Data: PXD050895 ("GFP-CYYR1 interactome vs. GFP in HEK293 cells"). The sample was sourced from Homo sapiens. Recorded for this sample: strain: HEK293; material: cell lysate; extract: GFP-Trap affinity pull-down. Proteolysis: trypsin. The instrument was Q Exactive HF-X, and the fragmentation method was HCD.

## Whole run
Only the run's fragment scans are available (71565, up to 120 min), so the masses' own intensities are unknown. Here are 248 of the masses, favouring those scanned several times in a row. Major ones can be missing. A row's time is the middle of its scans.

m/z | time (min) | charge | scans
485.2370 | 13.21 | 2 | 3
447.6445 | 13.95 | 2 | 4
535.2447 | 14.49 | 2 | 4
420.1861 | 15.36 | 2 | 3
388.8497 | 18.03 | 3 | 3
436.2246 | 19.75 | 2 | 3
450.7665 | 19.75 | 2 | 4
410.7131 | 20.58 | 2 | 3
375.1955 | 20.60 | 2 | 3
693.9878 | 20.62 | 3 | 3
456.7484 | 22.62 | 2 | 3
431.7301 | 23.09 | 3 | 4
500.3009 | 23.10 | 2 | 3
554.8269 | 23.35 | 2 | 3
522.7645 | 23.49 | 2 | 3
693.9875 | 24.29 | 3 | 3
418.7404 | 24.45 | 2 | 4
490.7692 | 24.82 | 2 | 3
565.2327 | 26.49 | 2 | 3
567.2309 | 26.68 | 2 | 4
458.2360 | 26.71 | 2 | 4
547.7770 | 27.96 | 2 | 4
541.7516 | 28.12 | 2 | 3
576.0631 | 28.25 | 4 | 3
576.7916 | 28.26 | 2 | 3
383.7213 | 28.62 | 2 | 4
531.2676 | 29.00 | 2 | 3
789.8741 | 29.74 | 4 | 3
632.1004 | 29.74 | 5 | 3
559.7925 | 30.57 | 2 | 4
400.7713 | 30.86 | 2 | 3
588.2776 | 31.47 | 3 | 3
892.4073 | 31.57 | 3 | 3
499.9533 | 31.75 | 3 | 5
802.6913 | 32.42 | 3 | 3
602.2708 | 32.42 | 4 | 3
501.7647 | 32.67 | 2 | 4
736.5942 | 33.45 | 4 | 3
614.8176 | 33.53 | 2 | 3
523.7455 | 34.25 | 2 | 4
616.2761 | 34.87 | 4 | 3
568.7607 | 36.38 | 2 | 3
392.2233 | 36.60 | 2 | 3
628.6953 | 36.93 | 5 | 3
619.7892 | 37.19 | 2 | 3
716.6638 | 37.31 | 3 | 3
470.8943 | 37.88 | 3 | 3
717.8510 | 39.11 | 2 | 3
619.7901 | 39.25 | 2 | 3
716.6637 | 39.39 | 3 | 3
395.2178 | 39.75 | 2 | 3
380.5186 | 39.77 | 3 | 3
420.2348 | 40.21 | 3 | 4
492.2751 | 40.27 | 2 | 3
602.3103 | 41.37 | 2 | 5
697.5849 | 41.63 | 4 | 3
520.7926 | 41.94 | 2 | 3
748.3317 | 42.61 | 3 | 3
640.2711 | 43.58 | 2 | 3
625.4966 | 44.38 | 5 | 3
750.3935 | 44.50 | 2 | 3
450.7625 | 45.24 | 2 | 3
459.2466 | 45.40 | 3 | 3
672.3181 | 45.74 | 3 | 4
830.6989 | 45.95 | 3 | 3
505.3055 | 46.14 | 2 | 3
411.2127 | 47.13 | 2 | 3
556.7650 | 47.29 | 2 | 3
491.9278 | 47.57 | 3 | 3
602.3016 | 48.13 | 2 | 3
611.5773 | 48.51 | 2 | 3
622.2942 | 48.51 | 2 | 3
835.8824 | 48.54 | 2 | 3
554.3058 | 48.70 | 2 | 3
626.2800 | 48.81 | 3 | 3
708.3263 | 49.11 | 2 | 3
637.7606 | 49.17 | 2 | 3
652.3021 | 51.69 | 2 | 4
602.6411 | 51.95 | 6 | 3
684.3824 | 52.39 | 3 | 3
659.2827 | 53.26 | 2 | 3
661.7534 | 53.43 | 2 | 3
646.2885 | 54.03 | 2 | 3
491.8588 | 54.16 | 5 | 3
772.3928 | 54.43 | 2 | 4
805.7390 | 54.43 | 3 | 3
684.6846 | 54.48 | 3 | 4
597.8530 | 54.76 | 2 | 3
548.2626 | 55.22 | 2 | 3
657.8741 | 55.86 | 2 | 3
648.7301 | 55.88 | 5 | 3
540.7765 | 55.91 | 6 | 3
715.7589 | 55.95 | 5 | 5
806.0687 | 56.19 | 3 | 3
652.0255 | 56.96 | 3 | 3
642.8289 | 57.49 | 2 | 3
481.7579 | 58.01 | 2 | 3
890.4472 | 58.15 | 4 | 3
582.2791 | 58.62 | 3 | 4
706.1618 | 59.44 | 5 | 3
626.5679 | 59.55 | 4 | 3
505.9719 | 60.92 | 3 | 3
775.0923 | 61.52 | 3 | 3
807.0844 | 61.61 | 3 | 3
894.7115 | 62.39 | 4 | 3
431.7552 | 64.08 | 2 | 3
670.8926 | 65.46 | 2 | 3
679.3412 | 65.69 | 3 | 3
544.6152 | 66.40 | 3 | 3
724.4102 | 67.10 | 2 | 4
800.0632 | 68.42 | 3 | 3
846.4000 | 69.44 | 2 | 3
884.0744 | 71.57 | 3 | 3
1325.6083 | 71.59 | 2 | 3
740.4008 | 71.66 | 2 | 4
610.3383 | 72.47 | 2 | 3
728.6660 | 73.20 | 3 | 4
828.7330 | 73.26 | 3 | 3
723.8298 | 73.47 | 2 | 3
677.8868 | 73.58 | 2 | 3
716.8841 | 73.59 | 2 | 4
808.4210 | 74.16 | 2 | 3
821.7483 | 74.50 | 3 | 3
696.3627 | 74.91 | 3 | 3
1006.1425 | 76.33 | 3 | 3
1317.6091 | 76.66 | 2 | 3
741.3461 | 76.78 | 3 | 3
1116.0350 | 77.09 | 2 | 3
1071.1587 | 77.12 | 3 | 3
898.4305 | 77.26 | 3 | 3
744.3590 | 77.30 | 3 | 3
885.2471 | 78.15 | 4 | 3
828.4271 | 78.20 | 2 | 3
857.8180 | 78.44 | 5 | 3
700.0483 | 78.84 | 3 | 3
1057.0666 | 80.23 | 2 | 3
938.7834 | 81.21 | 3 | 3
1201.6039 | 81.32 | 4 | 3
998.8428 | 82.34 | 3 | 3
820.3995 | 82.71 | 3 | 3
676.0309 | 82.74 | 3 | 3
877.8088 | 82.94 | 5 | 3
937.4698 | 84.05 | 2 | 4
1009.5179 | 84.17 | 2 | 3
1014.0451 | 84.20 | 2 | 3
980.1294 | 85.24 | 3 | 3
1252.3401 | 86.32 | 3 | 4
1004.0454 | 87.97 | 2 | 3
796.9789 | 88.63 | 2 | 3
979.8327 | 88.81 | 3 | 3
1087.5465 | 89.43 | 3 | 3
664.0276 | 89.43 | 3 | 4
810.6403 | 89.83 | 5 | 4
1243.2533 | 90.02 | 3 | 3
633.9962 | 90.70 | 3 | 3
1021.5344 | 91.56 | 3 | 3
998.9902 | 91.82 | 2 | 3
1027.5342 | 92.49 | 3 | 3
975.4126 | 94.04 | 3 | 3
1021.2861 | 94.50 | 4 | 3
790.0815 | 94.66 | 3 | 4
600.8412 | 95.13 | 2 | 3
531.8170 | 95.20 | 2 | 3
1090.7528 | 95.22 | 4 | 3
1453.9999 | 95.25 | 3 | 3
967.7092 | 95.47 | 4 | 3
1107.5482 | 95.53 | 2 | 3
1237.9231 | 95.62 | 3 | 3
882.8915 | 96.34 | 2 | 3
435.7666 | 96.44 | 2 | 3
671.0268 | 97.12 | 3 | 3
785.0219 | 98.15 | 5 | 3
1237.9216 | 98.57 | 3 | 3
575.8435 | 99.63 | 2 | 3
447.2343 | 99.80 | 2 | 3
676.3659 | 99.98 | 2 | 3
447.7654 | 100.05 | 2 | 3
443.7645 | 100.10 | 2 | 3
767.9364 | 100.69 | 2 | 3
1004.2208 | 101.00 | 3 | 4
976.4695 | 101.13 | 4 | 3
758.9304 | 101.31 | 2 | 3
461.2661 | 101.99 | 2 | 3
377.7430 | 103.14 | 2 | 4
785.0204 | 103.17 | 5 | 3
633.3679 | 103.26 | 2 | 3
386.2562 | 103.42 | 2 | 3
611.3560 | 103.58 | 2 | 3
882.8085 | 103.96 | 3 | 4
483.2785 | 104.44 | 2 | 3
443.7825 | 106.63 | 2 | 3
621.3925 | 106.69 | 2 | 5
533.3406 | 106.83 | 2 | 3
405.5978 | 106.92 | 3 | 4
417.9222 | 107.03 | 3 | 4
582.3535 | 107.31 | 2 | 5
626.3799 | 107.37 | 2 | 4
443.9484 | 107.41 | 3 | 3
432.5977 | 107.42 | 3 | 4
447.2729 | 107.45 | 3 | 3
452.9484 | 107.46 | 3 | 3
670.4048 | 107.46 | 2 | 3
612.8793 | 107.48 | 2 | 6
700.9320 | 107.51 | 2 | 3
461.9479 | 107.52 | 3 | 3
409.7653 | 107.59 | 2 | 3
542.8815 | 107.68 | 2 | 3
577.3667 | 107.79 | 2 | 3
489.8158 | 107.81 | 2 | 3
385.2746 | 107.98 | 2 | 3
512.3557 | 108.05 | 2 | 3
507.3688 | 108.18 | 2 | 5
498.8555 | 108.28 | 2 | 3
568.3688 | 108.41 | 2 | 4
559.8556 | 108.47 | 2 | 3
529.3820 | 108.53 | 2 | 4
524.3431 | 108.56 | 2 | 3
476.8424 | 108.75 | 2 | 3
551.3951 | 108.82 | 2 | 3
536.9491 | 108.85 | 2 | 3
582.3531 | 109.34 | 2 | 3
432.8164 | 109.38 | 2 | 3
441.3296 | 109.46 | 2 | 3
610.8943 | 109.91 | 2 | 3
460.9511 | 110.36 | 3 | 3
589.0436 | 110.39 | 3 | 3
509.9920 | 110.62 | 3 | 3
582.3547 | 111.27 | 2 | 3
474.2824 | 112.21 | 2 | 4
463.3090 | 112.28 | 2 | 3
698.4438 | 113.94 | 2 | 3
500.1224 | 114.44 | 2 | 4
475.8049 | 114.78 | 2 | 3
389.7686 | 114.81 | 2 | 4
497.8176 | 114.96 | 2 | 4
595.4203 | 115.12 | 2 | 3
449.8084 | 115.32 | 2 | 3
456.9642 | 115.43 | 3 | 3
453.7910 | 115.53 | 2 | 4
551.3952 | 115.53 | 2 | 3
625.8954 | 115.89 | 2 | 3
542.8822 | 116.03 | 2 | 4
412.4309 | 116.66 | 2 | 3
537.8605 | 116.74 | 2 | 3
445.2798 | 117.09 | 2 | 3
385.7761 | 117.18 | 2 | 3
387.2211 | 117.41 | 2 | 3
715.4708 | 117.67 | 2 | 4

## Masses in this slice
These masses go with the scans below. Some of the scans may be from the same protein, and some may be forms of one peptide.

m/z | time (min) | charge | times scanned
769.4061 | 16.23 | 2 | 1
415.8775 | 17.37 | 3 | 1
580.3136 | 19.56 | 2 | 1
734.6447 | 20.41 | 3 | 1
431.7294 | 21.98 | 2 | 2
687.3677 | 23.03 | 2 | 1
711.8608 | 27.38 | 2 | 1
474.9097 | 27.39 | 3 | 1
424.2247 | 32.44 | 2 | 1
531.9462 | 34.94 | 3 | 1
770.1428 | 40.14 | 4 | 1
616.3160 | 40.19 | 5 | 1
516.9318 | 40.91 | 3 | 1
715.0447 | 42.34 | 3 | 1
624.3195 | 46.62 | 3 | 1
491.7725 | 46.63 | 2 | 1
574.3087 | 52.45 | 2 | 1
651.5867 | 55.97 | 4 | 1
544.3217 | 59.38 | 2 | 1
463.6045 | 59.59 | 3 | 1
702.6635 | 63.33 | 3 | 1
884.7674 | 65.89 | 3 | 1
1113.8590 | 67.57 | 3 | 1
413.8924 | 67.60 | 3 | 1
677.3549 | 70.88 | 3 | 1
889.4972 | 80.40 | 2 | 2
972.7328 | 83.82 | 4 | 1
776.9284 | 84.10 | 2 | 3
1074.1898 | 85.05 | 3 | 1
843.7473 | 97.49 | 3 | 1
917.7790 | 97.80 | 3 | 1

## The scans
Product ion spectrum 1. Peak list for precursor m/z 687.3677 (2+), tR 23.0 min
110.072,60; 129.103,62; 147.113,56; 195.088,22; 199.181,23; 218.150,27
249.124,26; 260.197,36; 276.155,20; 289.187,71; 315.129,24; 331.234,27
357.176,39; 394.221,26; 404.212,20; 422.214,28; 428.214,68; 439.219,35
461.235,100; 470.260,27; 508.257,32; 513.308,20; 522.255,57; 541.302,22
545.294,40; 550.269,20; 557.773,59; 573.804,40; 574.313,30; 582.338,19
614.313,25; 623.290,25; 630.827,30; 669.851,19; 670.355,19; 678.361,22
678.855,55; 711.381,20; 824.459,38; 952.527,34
Interpretation: LNGHQLENHALK, probability 0.99
Protein: Insulin-like growth factor 2 mRNA-binding protein 1 (IGF2BP1, Q9NZI8)
Peak labels: imm(H) 110.072, y1-H2O 129.103, y1 147.113, internal-GH 195.088, y2 260.197, y3 331.234, internal-LEN 357.176, a4 394.221, b4 422.214, b9²⁺ 522.255, y9²⁺ 545.294, b5 550.269, b10²⁺ 557.773, y10²⁺ 573.804, y5 582.338, b11²⁺ 614.313, y11²⁺ 630.827, precursor-H2O²⁺ 678.361, precursor-NH3²⁺ 678.855, y6 711.381, y7 824.459, y8 952.527

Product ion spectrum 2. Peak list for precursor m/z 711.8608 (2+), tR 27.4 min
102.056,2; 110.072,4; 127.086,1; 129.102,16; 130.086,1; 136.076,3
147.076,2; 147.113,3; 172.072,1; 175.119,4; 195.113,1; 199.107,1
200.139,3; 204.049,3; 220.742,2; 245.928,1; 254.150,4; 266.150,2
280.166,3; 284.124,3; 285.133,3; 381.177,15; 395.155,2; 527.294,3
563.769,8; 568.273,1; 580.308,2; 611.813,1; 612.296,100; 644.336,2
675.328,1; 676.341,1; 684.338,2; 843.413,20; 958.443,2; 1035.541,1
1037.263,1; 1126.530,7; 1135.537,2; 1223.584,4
Interpretation: AKPPADPAAAASPCR, probability 0.99
Protein: Egl nine homolog 1 (EGLN1, Q9GZT9)
Peak labels: y1 175.119, internal-PP 195.113, b2 200.139, internal-PPA 266.150, b3-NH3 280.166, internal-PAD 284.124, internal-PPAD 381.177, y12²⁺ 563.769, b6 580.308, y13²⁺ 612.296, y7 675.328, y14²⁺ 676.341, y9 843.413, y10 958.443, y12 1126.530, y13 1223.584

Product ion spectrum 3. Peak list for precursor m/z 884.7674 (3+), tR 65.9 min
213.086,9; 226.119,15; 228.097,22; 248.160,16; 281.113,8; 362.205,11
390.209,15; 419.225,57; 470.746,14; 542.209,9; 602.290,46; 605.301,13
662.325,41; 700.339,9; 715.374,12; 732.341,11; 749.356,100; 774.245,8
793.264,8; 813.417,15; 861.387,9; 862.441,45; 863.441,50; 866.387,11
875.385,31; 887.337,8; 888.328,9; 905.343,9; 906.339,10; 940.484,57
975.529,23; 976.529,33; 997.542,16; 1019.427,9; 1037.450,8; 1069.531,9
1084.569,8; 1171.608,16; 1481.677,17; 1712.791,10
Interpretation: SGRNDGLLALSSPDAEEPQLPDGTGR, probability 0.90
Protein: Isoform 5 of Protein transport protein Sec16A (SEC16A, O15027-5)
Peak labels: y4 390.209, y9²⁺ 470.746, internal-PDAEE 542.209, y6 602.290, b7 700.339, y7 715.374, y14-H2O²⁺ 732.341, b8 813.417, y9 940.484, b10 997.542, y10 1069.531, b11 1084.569, b12 1171.608, y14 1481.677, b17 1712.791

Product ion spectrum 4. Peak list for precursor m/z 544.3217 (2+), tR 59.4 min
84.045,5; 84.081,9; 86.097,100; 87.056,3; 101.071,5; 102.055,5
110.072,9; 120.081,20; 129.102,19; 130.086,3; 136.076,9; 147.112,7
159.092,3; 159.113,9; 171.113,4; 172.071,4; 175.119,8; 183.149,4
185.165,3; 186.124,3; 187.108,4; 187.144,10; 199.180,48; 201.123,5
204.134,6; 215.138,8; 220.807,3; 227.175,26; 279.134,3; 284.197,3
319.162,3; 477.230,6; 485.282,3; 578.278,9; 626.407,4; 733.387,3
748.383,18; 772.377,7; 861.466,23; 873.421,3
Interpretation: LLLGLTSADGK, probability 0.98
Protein: C-myc promoter-binding protein (DENND4A, Q7Z401)
Peak labels: imm(K-NH3) 84.081, imm(L/I) 86.097, y1-H2O 129.102, y1-NH3 130.086, y1 147.112, internal-LG 171.113, y2-H2O 186.124, y2-NH3 187.108, internal-LT-CO 187.144, a2 199.180, y2 204.134, internal-LT 215.138, b2 227.175, internal-LLG 284.197, y3 319.162, y5 477.230, y6 578.278, y8 748.383, y9 861.466

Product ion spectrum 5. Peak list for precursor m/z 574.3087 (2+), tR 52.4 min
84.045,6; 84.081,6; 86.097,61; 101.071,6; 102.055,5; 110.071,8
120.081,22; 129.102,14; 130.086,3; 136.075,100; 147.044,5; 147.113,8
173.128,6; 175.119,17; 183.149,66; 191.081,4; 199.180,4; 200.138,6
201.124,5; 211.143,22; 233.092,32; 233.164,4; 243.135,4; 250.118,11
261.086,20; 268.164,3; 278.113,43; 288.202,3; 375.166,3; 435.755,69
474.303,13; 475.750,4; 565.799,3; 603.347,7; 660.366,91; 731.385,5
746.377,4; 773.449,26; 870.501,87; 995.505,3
Interpretation: YNPIGESVLR, probability 0.99
Protein: AMP deaminase 2 (AMPD2, Q01433)
Peak labels: imm(E-H2O) 84.045, imm(L/I) 86.097, imm(E) 102.055, imm(Y) 136.075, y1 175.119, internal-PI-CO 183.149, internal-PI 211.143, a2 250.118, b2-NH3 261.086, internal-PIG 268.164, b2 278.113, y2 288.202, b3 375.166, y8²⁺ 435.755, y4 474.303, precursor-NH3²⁺ 565.799, y5 603.347, y6 660.366, y7 773.449, y8 870.501

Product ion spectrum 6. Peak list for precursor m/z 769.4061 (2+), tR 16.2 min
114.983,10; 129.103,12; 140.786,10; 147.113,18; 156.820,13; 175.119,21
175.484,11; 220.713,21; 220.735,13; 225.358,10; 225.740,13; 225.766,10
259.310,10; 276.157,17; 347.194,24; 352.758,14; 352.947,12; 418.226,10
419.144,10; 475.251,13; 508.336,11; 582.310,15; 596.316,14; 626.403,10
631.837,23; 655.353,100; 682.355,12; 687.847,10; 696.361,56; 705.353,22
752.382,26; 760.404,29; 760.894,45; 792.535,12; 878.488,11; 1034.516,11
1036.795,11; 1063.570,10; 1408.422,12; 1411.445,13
Interpretation: IDVHRKENAGAAEK, probability 0.99
Protein: Insulin-like growth factor 2 mRNA-binding protein 1 (IGF2BP1, Q9NZI8) (or a close relative)
Peak labels: y1-H2O 129.103, y1 147.113, y2 276.157, y3 347.194, y5 475.251, b11²⁺ 596.316, b12²⁺ 631.837, y12²⁺ 655.353, b13-NH3²⁺ 687.847, b13²⁺ 696.361, precursor-H2O²⁺ 760.404, precursor-NH3²⁺ 760.894, b7 878.488, b9 1063.570

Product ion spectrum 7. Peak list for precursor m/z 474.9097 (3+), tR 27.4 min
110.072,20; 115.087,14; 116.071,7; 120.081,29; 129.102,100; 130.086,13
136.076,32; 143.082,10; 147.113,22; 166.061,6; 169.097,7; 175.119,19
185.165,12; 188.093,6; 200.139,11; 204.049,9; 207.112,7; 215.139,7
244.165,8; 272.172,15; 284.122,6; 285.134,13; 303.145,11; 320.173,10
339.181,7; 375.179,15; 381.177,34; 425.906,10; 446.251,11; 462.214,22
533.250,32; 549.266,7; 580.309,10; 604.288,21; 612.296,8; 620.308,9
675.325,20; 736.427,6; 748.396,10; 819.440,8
Same neutral mass as scan 2, in a different charge state and at about the same time. Shared peaks include scan 2's b2, b6, y1, y7 and y13²⁺.
Interpretation: AKPPADPAAAASPCR, probability 0.99
Protein: Egl nine homolog 1 (EGLN1, Q9GZT9)
Peak labels: y1 175.119, y3²⁺ 188.093, b2 200.139, internal-PAD 284.122, b7²⁺ 339.181, y3 375.179, internal-PPAD 381.177, y4 462.214, y5 533.250, internal-PPADPA 549.266, b6 580.309, y6 604.288, y13²⁺ 612.296, y7 675.325, b8 748.396, b9 819.440

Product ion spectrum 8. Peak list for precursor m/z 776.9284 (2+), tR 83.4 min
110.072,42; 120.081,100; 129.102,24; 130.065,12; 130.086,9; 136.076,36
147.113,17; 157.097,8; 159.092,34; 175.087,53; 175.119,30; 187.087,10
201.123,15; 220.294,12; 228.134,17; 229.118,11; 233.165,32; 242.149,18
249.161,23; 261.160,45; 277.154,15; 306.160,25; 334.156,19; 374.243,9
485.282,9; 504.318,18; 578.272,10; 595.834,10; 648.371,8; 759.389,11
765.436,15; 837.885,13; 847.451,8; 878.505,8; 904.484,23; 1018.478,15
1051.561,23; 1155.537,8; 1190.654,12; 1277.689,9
Interpretation: unidentified

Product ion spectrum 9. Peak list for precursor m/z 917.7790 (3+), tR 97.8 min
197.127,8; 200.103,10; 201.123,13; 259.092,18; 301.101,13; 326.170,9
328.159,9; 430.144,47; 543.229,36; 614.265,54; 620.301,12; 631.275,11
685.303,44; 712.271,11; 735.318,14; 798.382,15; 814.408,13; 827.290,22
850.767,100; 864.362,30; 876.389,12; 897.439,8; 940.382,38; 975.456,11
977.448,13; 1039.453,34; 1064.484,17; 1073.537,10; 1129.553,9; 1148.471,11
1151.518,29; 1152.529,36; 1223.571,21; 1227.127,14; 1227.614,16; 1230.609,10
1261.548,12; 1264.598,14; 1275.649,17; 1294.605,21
Interpretation: ISGESMESTPELLLISSLEDTNETR, probability 0.90
Protein: C-myc promoter-binding protein (DENND4A, Q7Z401)
Peak labels: b2 201.123, y5 620.301, y6 735.318, y7 864.362, y8 977.448, y9 1064.484, b11 1148.471, y10 1151.518, y10 iso1 1152.529, b12 1261.548, y11 1264.598

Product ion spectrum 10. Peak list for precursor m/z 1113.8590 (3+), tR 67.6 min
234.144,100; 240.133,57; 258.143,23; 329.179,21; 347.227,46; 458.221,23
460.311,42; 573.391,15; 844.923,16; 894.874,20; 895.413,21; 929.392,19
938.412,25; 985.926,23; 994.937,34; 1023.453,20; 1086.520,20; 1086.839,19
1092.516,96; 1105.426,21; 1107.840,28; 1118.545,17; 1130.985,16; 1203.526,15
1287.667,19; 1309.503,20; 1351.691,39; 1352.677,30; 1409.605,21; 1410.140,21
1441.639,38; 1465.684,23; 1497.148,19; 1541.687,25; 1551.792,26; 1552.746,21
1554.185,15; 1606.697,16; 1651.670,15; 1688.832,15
Interpretation: KESESCD[-18.0106]CLQGFQLTHSLGGGTGSGM[+15.9949]GTLLISK, probability 0.10 or KESE[-18.0106]SCDCLQGFQLTHSLGGGTGSGM[+15.9949]GTLLISK, probability 0.10 or KES[-18.0106]ESCDCLQGFQLTHSLGGGTGSGM[+15.9949]GTLLISK, probability 0.10 or KESES[-18.0106]CDCLQGFQLTHSLGGGTGSGM[+15.9949]GTLLISK, probability 0.10 or another sequence or form, probability 0.60
The doubt is over which residue is modified.
Protein: Tubulin beta-2A chain (TUBB2A, Q13885) (or a close relative), if the peptide is right
Peak labels, assuming the first: y2 234.144, b2-H2O 240.133, b2 258.143, y3 347.227, y4 460.311, y5 573.391, y18²⁺ 844.923, b16²⁺ 894.874, b17-H2O²⁺ 929.392, b17²⁺ 938.412, b18-H2O²⁺ 985.926, b18²⁺ 994.937, b19²⁺ 1023.453, precursor-CH4SO³⁺ 1092.516, b10 1105.426, precursor-H2O³⁺ 1107.840, b22²⁺ 1130.985, b12 1309.503, y15 1351.691, b30²⁺ 1497.148, y31²⁺ 1541.687, y17 1551.792, b15 1651.670, y18 1688.832

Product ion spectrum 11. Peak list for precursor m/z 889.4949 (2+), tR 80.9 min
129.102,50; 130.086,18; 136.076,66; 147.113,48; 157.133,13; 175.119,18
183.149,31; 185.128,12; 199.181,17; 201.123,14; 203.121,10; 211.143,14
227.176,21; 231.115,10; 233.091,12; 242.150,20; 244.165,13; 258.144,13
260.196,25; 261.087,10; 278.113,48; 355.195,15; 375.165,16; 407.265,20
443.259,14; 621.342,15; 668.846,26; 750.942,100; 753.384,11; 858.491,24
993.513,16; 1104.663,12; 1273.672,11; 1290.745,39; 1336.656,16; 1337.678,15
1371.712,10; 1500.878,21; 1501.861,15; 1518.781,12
Against scan 5, the neutral mass is about 630.37 Da heavier. The peaks in common include that scan's b2 and b3. Moved by the same mass, divided by the ion's charge: scan 5's y6 to 1290.745 (y11 here), y8 to 1500.878 (y13 here), y8²⁺ to 750.942 (y13²⁺ here).
Interpretation: YNPIGESVLREIFIK, probability 0.99
Protein: AMP deaminase 2 (AMPD2, Q01433)
Peak labels: y1-H2O 129.102, y1-NH3 130.086, imm(Y) 136.076, y1 147.113, internal-PI-CO 183.149, internal-PI 211.143, y2 260.196, b2-NH3 261.087, b2 278.113, b3 375.165, y3 407.265, y13²⁺ 750.942, y11 1290.745, b12 1371.712, y13 1500.878, b13 1518.781

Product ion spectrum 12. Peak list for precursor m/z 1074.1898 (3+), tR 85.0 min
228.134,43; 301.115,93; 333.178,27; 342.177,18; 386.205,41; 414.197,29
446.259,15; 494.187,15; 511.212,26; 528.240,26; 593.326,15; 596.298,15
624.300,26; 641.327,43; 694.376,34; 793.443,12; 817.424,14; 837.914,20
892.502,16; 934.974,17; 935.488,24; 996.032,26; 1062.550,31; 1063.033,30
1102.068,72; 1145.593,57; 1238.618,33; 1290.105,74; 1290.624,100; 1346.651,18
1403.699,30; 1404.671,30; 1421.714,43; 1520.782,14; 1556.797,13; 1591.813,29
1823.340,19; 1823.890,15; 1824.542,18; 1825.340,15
Interpretation: GENINICWSPDGQTIAVGNKDDVVTFIDAK as its M+1 isotope, probability 0.99
Protein: THO complex subunit 3 (THOC3, Q96J01)
Peak labels: internal-NI 228.134, b3 301.115, y3 333.178, internal-NIN 342.177, a4 386.205, b4 414.197, y4 446.259, b5-NH3 511.212, b5 528.240, y5 593.326, b6-NH3 624.300, b6 641.327, y6 694.376, y7 793.443, y8 892.502, y19²⁺ 996.032, y21²⁺ 1102.068, y22²⁺ 1145.593, y23²⁺ 1238.618, y24²⁺ 1290.105, y25²⁺ 1346.651, y26²⁺ 1403.699, y13 1421.714, y14 1520.782, y15 1591.813

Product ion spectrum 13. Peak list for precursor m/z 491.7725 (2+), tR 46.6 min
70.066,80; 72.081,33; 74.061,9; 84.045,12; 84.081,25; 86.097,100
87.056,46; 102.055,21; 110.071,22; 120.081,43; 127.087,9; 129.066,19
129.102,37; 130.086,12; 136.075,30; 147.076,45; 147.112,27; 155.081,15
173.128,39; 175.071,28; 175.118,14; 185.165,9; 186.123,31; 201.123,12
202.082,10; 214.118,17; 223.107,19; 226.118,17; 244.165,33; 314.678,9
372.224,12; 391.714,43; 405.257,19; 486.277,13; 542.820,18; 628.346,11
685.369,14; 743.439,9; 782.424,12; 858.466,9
Interpretation: SLPGPAPCLK, probability 0.90
Protein: AMP deaminase 2 (AMPD2, Q01433)
Peak labels: imm(P) 70.066, imm(K-NH3) 84.081, imm(L/I) 86.097, y1-H2O 129.102, y1-NH3 130.086, y1 147.112, a2 173.128, b2 201.123, internal-GPA 226.118, y6²⁺ 314.678, y8²⁺ 391.714, y6 628.346, y7 685.369, y8 782.424

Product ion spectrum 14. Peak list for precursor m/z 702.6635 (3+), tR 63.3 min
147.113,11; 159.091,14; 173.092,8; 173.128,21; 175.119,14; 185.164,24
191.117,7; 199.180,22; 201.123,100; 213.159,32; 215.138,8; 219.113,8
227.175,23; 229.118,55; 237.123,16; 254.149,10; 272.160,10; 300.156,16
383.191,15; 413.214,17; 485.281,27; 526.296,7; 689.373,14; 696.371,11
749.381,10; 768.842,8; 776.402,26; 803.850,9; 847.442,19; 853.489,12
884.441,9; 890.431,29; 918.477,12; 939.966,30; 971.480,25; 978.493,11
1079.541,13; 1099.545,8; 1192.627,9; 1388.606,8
Interpretation: DLATVAFCDAQSTQEIHEK, probability 0.99
Protein: C-terminal-binding protein 2 (CTBP2, P56545)
Peak labels: y1 147.113, a2 201.123, b2 229.118, a3 272.160, b3 300.156, b4-H2O 383.191, y3 413.214, y4 526.296, y14²⁺ 803.850, y7 884.441, y8 971.480, y9 1099.545, y12 1388.606

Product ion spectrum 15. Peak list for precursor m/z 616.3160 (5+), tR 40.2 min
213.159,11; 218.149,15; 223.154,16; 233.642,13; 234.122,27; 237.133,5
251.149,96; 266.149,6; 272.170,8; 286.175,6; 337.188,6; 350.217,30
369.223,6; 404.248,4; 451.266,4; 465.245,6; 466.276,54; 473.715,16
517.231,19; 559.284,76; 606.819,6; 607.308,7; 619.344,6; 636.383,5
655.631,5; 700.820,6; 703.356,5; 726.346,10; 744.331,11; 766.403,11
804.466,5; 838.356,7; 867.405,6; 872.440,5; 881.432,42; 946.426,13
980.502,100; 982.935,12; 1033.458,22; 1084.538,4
Interpretation: LVCQGSEGALGHGVGPHQHSGPAPPAAVPPPR, probability 0.60 or another sequence or form, probability 0.40
Protein: Egl nine homolog 1 (EGLN1, Q9GZT9), if the peptide is right
Peak labels: b2 213.159, y4²⁺ 233.642, y2 272.170, y3 369.223, y9²⁺ 451.266, y4 466.276, y6 636.383, b23³⁺ 726.346, y8 804.466

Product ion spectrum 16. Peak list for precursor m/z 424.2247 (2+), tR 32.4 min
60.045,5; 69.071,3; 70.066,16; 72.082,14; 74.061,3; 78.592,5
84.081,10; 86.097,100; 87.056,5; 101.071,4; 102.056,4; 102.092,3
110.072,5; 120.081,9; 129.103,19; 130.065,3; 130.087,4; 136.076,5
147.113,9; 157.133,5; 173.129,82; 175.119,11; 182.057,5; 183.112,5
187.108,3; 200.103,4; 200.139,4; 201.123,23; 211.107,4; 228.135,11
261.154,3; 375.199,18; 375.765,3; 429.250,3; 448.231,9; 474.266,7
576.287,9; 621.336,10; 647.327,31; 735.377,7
Interpretation: SLAQSWR, probability 0.98
Protein: Regulatory-associated protein of mTOR (RPTOR, Q8N122)
Peak labels: a1 60.045, imm(L/I) 86.097, imm(Q) 101.071, a2 173.129, y1 175.119, b2-H2O 183.112, internal-AQ 200.103, b2 201.123, y3 448.231, y4 576.287, y5 647.327
Another precursor seems to contribute: INFVGGNK (2+), giving y1 147.113, b2 228.135, y2 261.154, y4 375.199, y5 474.266, y6 621.336, y7 735.377

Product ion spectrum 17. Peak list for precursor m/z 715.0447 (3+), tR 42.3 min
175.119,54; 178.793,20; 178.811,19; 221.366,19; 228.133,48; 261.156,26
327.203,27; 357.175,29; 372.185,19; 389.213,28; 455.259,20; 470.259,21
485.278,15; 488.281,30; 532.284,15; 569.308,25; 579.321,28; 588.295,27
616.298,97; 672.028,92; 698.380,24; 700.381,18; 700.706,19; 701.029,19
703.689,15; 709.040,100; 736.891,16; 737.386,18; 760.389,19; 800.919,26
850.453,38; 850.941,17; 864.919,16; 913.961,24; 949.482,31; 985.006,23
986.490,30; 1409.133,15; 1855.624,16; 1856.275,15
Interpretation: EGTRVQSVEQIREVASGAAR, probability 0.90
Protein: C-terminal-binding protein 2 (CTBP2, P56545) (or a close relative)
Peak labels: y1 175.119, internal-VEQ 357.175, y8-NH3²⁺ 372.185, internal-VEQI 470.259, internal-TRVQ 485.278, y6 532.284, y11²⁺ 579.321, y19³⁺ 672.028, precursor-H2O³⁺ 709.040, y14²⁺ 736.891, y8 760.389, y15²⁺ 800.919, y16²⁺ 850.453, b17²⁺ 913.961, b18²⁺ 949.482, b19²⁺ 985.006, b9 986.490

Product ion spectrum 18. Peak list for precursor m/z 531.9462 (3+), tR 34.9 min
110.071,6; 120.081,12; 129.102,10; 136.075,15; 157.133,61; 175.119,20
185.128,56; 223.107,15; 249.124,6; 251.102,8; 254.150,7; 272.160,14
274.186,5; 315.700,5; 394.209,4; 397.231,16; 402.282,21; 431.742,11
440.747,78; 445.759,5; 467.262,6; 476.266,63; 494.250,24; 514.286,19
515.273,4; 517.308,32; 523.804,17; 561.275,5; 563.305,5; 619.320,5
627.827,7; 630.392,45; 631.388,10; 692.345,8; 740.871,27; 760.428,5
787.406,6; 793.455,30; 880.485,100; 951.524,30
Interpretation: IPEEHDLESQIRK, probability 0.90
Protein: Regulatory-associated protein of mTOR (RPTOR, Q8N122)
Peak labels: imm(H) 110.071, y1-H2O 129.102, y12³⁺ 494.250, y9²⁺ 563.305, y10²⁺ 627.827, y5 631.388, y11²⁺ 692.345, y12²⁺ 740.871, y6 760.428
Another precursor seems to contribute: LASYLDKVR (2+), giving y1 175.119, b2 185.128, b3 272.160, y2 274.186, y3 402.282, y4 517.308, y5 630.392, y6 793.455, y7 880.485, y8 951.524

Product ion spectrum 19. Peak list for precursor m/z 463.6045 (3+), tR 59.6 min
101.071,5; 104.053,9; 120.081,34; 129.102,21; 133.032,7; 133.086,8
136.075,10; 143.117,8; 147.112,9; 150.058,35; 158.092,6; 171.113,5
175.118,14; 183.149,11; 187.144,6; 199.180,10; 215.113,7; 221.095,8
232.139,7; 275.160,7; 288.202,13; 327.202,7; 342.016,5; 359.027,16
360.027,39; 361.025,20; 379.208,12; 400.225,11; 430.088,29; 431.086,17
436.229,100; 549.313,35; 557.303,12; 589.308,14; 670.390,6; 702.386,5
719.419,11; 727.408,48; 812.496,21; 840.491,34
Interpretation: IRGETLGLIGFGR, probability 0.99
Protein: C-terminal-binding protein 2 (CTBP2, P56545)
Peak labels: imm(F) 120.081, internal-LG-CO 143.117, y1-NH3 158.092, internal-LG 171.113, y1 175.118, y2-NH3 215.113, y2 232.139, y5²⁺ 275.160, y3 379.208, y4 436.229, y5 549.313, b5 557.303, b6 670.390, y7-NH3 702.386, y7 719.419, b7 727.408, a8 812.496, b8 840.491

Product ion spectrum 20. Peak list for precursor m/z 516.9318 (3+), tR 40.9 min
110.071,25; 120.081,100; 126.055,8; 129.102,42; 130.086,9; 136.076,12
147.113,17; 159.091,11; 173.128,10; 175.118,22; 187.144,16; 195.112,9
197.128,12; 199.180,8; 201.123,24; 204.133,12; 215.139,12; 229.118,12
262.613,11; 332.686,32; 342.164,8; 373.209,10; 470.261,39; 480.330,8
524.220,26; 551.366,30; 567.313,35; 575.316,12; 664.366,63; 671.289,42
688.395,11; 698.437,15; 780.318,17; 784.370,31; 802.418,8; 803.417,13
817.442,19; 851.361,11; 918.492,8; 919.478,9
Interpretation: RPLLAFACDDKDGK, probability 0.90
Protein: THO complex subunit 3 (THOC3, Q96J01)
Peak labels: imm(F) 120.081, y1-H2O 129.102, y1-NH3 130.086, y1 147.113, b3-H2O²⁺ 175.118, y2 204.133, b4 480.330, b5 551.366, b6 698.437, y7 780.318, y8 851.361

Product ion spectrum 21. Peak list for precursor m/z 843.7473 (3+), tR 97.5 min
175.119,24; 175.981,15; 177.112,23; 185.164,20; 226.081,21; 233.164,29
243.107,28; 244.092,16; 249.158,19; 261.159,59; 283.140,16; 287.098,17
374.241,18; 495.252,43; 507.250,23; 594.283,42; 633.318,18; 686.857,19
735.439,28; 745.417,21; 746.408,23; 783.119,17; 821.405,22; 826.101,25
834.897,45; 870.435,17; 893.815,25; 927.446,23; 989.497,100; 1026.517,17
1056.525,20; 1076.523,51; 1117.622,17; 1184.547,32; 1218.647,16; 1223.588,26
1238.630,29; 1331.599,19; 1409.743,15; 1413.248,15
Interpretation: YLQDLLMESVNFSPANLSSTGSR, probability 0.90
Protein: HAUS augmin-like complex subunit 1 (HAUS1, Q96CS2)
Peak labels: y1 175.119, a2 249.158, internal-PAN 283.140, y10²⁺ 495.252, y5 507.250, y6 594.283, b5 633.318, b6 746.408, y8 821.405, y10 989.497, y11 1076.523, y12 1223.588

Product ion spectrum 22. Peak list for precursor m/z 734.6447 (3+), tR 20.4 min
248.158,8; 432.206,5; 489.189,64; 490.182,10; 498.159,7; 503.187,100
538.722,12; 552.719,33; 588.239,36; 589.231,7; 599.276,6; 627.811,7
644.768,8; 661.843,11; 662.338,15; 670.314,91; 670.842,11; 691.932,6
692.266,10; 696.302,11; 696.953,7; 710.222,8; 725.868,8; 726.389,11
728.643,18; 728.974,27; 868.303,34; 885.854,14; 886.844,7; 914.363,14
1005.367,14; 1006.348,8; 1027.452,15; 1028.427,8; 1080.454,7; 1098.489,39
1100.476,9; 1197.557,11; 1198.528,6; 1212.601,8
Interpretation: not identified

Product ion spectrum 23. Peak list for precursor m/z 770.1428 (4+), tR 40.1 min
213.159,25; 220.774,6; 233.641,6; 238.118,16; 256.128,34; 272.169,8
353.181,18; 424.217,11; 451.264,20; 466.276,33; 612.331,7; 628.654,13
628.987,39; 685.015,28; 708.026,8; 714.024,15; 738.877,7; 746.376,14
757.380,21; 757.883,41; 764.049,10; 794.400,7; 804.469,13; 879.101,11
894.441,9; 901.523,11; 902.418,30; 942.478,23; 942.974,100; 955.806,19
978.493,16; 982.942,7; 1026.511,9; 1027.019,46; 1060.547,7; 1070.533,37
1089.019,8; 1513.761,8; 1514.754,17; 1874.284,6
Interpretation: LVCQGSEGALGHGVGPHQHSGPAPPAAVPPPR, probability 0.60 or another sequence or form, probability 0.40
Protein: Egl nine homolog 1 (EGLN1, Q9GZT9), if the peptide is right
Peak labels: b2 213.159, y4²⁺ 233.641, y2 272.169, y9²⁺ 451.264, y4 466.276, y8 804.469, y9 901.523, y30³⁺ 955.806, precursor³⁺ 1026.511, y22²⁺ 1060.547, b23²⁺ 1089.019
Another precursor seems to contribute: APSPAPSSVPLGSEKPSNVSQDR (3+), giving b3 256.128, b4 353.181, b5 424.217, b9 794.400, y14 1513.761

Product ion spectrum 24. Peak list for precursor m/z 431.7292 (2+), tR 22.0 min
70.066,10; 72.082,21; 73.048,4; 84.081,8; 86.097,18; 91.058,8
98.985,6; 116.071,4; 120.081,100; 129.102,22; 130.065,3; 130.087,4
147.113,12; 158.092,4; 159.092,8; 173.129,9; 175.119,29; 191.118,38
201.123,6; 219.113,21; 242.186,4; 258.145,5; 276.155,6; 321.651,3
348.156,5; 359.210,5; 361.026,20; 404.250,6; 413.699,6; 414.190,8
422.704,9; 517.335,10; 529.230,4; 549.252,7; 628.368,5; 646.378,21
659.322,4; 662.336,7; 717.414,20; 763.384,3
Interpretation: VTISGEEK, probability 0.99
Protein: AMP deaminase 2 (AMPD2, Q01433)
Peak labels: imm(V) 72.082, imm(K-NH3) 84.081, imm(L/I) 86.097, y1-H2O 129.102, y1-NH3 130.087, y1 147.113, a2 173.129, b2 201.123, y2-H2O 258.145, y2 276.155, y5 549.252, y6 662.336, y7 763.384

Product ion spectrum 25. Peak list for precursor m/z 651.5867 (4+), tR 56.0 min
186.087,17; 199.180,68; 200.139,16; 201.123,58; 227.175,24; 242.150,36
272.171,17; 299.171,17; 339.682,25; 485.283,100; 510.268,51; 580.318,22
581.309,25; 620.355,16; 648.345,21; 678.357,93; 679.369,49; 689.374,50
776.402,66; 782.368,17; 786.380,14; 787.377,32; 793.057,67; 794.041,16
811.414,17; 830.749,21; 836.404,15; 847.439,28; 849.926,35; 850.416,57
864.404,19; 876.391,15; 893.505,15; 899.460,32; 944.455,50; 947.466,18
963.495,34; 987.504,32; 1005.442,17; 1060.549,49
Interpretation: LLFFWSDRRNPHEVQPAYATR, probability 0.90
Protein: Egl nine homolog 1 (EGLN1, Q9GZT9)
Peak labels: a2 199.180, b2 227.175, y6²⁺ 339.682, y4 510.268, y5 581.309, y6 678.357, b5-H2O 689.374, b6-H2O 776.402, y19³⁺ 793.057, y20³⁺ 830.749, b13²⁺ 849.926, b14²⁺ 899.460, b15²⁺ 963.495

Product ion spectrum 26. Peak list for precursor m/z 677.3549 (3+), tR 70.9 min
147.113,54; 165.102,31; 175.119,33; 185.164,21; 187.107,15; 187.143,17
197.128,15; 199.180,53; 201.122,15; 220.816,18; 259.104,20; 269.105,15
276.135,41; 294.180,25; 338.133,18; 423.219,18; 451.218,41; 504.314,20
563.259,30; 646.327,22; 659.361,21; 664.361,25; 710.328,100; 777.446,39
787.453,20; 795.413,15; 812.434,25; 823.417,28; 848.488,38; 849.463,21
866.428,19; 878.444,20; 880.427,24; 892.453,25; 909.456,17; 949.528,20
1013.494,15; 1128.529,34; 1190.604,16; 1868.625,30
Interpretation: FQMHVLLNEMKELAAQK, probability 0.90
Protein: AMP deaminase 2 (AMPD2, Q01433)
Peak labels: y1 147.113, b2-NH3 259.104, b2 276.135, y6 659.361, y7 787.453, y14²⁺ 812.434, b15²⁺ 878.444

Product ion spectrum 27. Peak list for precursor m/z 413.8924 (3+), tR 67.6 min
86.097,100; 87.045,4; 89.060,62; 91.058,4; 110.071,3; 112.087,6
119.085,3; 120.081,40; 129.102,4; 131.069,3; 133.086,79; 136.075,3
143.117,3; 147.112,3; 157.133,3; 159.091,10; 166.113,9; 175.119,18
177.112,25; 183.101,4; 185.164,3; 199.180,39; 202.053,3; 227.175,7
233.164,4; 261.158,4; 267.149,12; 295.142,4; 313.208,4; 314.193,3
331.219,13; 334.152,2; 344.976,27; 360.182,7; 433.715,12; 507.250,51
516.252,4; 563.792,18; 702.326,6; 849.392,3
Interpretation: LLFFWSDRR, probability 0.99
Protein: Egl nine homolog 1 (EGLN1, Q9GZT9) (or a close relative)
Peak labels: imm(L/I) 86.097, imm(R-NH3) 112.087, imm(F) 120.081, imm(W) 159.091, y2²⁺ 166.113, y1 175.119, a2 199.180, b2 227.175, internal-LF-CO 233.164, internal-LF 261.158, internal-FF-CO 267.149, internal-FF 295.142, y2-H2O 313.208, y2-NH3 314.193, y2 331.219, internal-FW 334.152, y5²⁺ 360.182, y6²⁺ 433.715, y7²⁺ 507.250, y4-NH3 516.252, y8²⁺ 563.792, y5-NH3 702.326, y6-NH3 849.392

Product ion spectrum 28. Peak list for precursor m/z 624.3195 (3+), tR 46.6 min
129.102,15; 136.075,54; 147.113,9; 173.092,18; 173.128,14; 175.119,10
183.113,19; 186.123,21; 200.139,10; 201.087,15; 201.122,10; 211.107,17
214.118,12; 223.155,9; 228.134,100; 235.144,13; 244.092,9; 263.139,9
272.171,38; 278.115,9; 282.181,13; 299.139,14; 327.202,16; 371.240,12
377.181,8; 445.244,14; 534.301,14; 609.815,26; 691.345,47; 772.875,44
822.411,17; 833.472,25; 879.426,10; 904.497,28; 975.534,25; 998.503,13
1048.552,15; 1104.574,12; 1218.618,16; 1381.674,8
Interpretation: INVYYNEAAGNKYVPR, probability 0.99
Protein: Tubulin beta-2A chain (TUBB2A, Q13885)
Peak labels: imm(Y) 136.075, internal-EA-CO 173.092, y1 175.119, y3²⁺ 186.123, a2 200.139, internal-EA 201.087, b2-NH3 211.107, internal-NV 214.118, b2 228.134, internal-VY-CO 235.144, internal-NE 244.092, internal-VY 263.139, y2 272.171, internal-YN 278.115, b3 327.202, y3 371.240, internal-NVY 377.181, y4 534.301, y11²⁺ 609.815, y12²⁺ 691.345, y13²⁺ 772.875, y14²⁺ 822.411, y15²⁺ 879.426, y8 904.497, y9 975.534, y10 1104.574, y11 1218.618, y12 1381.674

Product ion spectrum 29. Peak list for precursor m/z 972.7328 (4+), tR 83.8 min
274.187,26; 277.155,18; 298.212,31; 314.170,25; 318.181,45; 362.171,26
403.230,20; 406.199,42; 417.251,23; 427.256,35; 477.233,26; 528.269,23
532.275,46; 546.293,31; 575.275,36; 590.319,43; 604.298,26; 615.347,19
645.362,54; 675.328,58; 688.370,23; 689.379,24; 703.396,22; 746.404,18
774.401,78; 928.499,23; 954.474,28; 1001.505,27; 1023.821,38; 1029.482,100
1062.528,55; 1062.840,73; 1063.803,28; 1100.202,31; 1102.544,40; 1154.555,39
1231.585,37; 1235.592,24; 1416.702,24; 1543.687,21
Interpretation: no confident match

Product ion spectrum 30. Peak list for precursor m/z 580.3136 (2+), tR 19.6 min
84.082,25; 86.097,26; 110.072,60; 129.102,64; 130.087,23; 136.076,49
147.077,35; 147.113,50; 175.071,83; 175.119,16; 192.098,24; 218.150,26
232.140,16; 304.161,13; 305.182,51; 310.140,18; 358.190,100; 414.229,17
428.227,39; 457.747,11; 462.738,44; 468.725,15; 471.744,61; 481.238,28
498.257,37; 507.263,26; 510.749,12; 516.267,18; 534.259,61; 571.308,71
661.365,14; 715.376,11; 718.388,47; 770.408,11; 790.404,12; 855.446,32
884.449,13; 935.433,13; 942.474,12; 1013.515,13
Interpretation: TREFLAHSAK, probability 0.99
Protein: THO complex subunit 3 (THOC3, Q96J01)
Peak labels: imm(K-NH3) 84.082, imm(L/I) 86.097, imm(H) 110.072, y1-H2O 129.102, y1-NH3 130.087, y1 147.113, y2 218.150, y3 305.182, b7²⁺ 428.227, b8-H2O²⁺ 462.738, b8²⁺ 471.744, b9-H2O²⁺ 498.257, b9²⁺ 507.263, precursor-H2O²⁺ 571.308, b6 718.388, b7 855.446, b8 942.474, b9 1013.515

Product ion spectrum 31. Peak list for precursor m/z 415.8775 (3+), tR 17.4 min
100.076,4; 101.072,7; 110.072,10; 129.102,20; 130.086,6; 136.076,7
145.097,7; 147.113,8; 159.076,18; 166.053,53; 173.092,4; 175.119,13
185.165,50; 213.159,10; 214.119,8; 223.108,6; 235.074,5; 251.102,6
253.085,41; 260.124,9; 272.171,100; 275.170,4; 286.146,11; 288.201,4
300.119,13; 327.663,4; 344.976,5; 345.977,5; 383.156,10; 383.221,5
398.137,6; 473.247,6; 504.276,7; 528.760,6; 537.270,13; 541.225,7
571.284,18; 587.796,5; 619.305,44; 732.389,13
Interpretation: ATQEENRELR, probability 0.85 or another sequence or form, probability 0.15
Peak labels: imm(Q) 101.072, a2 145.097, b2 173.092, y1 175.119, y2 288.201, y7²⁺ 473.247, y8-NH3²⁺ 528.760, y8²⁺ 537.270, b5-H2O 541.225, y9²⁺ 587.796

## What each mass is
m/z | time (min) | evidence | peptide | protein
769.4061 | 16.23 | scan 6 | IDVHRKENAGAAEK | IGF2BP1 (or a close relative)
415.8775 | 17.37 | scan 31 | ATQEENRELR | -
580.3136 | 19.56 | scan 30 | TREFLAHSAK | THOC3
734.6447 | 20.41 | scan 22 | unassigned | -
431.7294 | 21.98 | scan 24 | VTISGEEK | AMPD2
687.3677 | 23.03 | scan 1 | LNGHQLENHALK | IGF2BP1
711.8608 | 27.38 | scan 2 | AKPPADPAAAASPCR | EGLN1
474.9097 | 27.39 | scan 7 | AKPPADPAAAASPCR | EGLN1
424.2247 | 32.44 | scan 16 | SLAQSWR | RPTOR
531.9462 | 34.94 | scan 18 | IPEEHDLESQIRK | RPTOR
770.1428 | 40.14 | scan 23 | LVCQGSEGALGHGVGPHQHSGPAPPAAVPPPR (uncertain) | EGLN1, if the peptide is right
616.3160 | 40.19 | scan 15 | LVCQGSEGALGHGVGPHQHSGPAPPAAVPPPR (uncertain) | EGLN1, if the peptide is right
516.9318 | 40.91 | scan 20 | RPLLAFACDDKDGK | THOC3
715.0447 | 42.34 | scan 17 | EGTRVQSVEQIREVASGAAR | CTBP2 (or a close relative)
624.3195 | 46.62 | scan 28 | INVYYNEAAGNKYVPR | TUBB2A
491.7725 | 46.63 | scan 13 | SLPGPAPCLK | AMPD2
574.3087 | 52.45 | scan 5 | YNPIGESVLR | AMPD2
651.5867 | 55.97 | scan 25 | LLFFWSDRRNPHEVQPAYATR | EGLN1
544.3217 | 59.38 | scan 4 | LLLGLTSADGK | DENND4A
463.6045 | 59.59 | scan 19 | IRGETLGLIGFGR | CTBP2
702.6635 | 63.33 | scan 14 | DLATVAFCDAQSTQEIHEK | CTBP2
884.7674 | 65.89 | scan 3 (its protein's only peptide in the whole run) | SGRNDGLLALSSPDAEEPQLPDGTGR | SEC16A (rests on one peptide)
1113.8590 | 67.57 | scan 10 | KESESCD[-18.0106]CLQGFQLTHSLGGGTGSGM[+15.9949]GTLLISK (only a guess) | TUBB2A (or a close relative), if the peptide is right
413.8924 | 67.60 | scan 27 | LLFFWSDRR | EGLN1 (or a close relative)
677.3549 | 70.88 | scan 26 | FQMHVLLNEMKELAAQK | AMPD2
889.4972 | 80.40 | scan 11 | YNPIGESVLREIFIK | AMPD2
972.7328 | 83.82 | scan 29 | unassigned | -
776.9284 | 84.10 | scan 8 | unassigned | -
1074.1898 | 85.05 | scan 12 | GENINICWSPDGQTIAVGNKDDVVTFIDAK as its M+1 isotope | THOC3
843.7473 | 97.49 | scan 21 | YLQDLLMESVNFSPANLSSTGSR | HAUS1
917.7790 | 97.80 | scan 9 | ISGESMESTPELLLISSLEDTNETR | DENND4A

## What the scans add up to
- Scans 1 and 6: 2 peptides of Insulin-like growth factor 2 mRNA-binding protein 1 (IGF2BP1, Q9NZI8). These scans cover residues 139-150 and 229-242 of its 577 residues. 1 of the peptides could also come from a close relative.
- Scans 2, 7, 25 and 27: 3 peptides of Egl nine homolog 1 (EGLN1, Q9GZT9). These scans cover residues 114-128 and 363-383 of its 426 residues. 1 of the peptides could also come from a close relative. Scans 15 and 23 may belong here too.
- Scans 4 and 9: 2 peptides of C-myc promoter-binding protein (DENND4A, Q7Z401). These scans cover residues 290-300 and 978-1002 of its 1863 residues.
- Scans 5, 11, 13, 24 and 26: 5 peptides of AMP deaminase 2 (AMPD2, Q01433). These scans cover residues 46-55, 168-175, 332-348 and 440-454 of its 825 residues.
- Scans 12, 20 and 30: 3 peptides of THO complex subunit 3 (THOC3, Q96J01). These scans cover residues 48-57, 142-171 and 319-332 of its 351 residues.
- Scans 14, 17 and 19: 3 peptides of C-terminal-binding protein 2 (CTBP2, P56545). These scans cover residues 53-71 and 158-190 of its 445 residues. 1 of the peptides could also come from a close relative.
- Scans 16 and 18: 2 peptides of Regulatory-associated protein of mTOR (RPTOR, Q8N122). These scans cover residues 44-50 and 974-986 of its 1335 residues.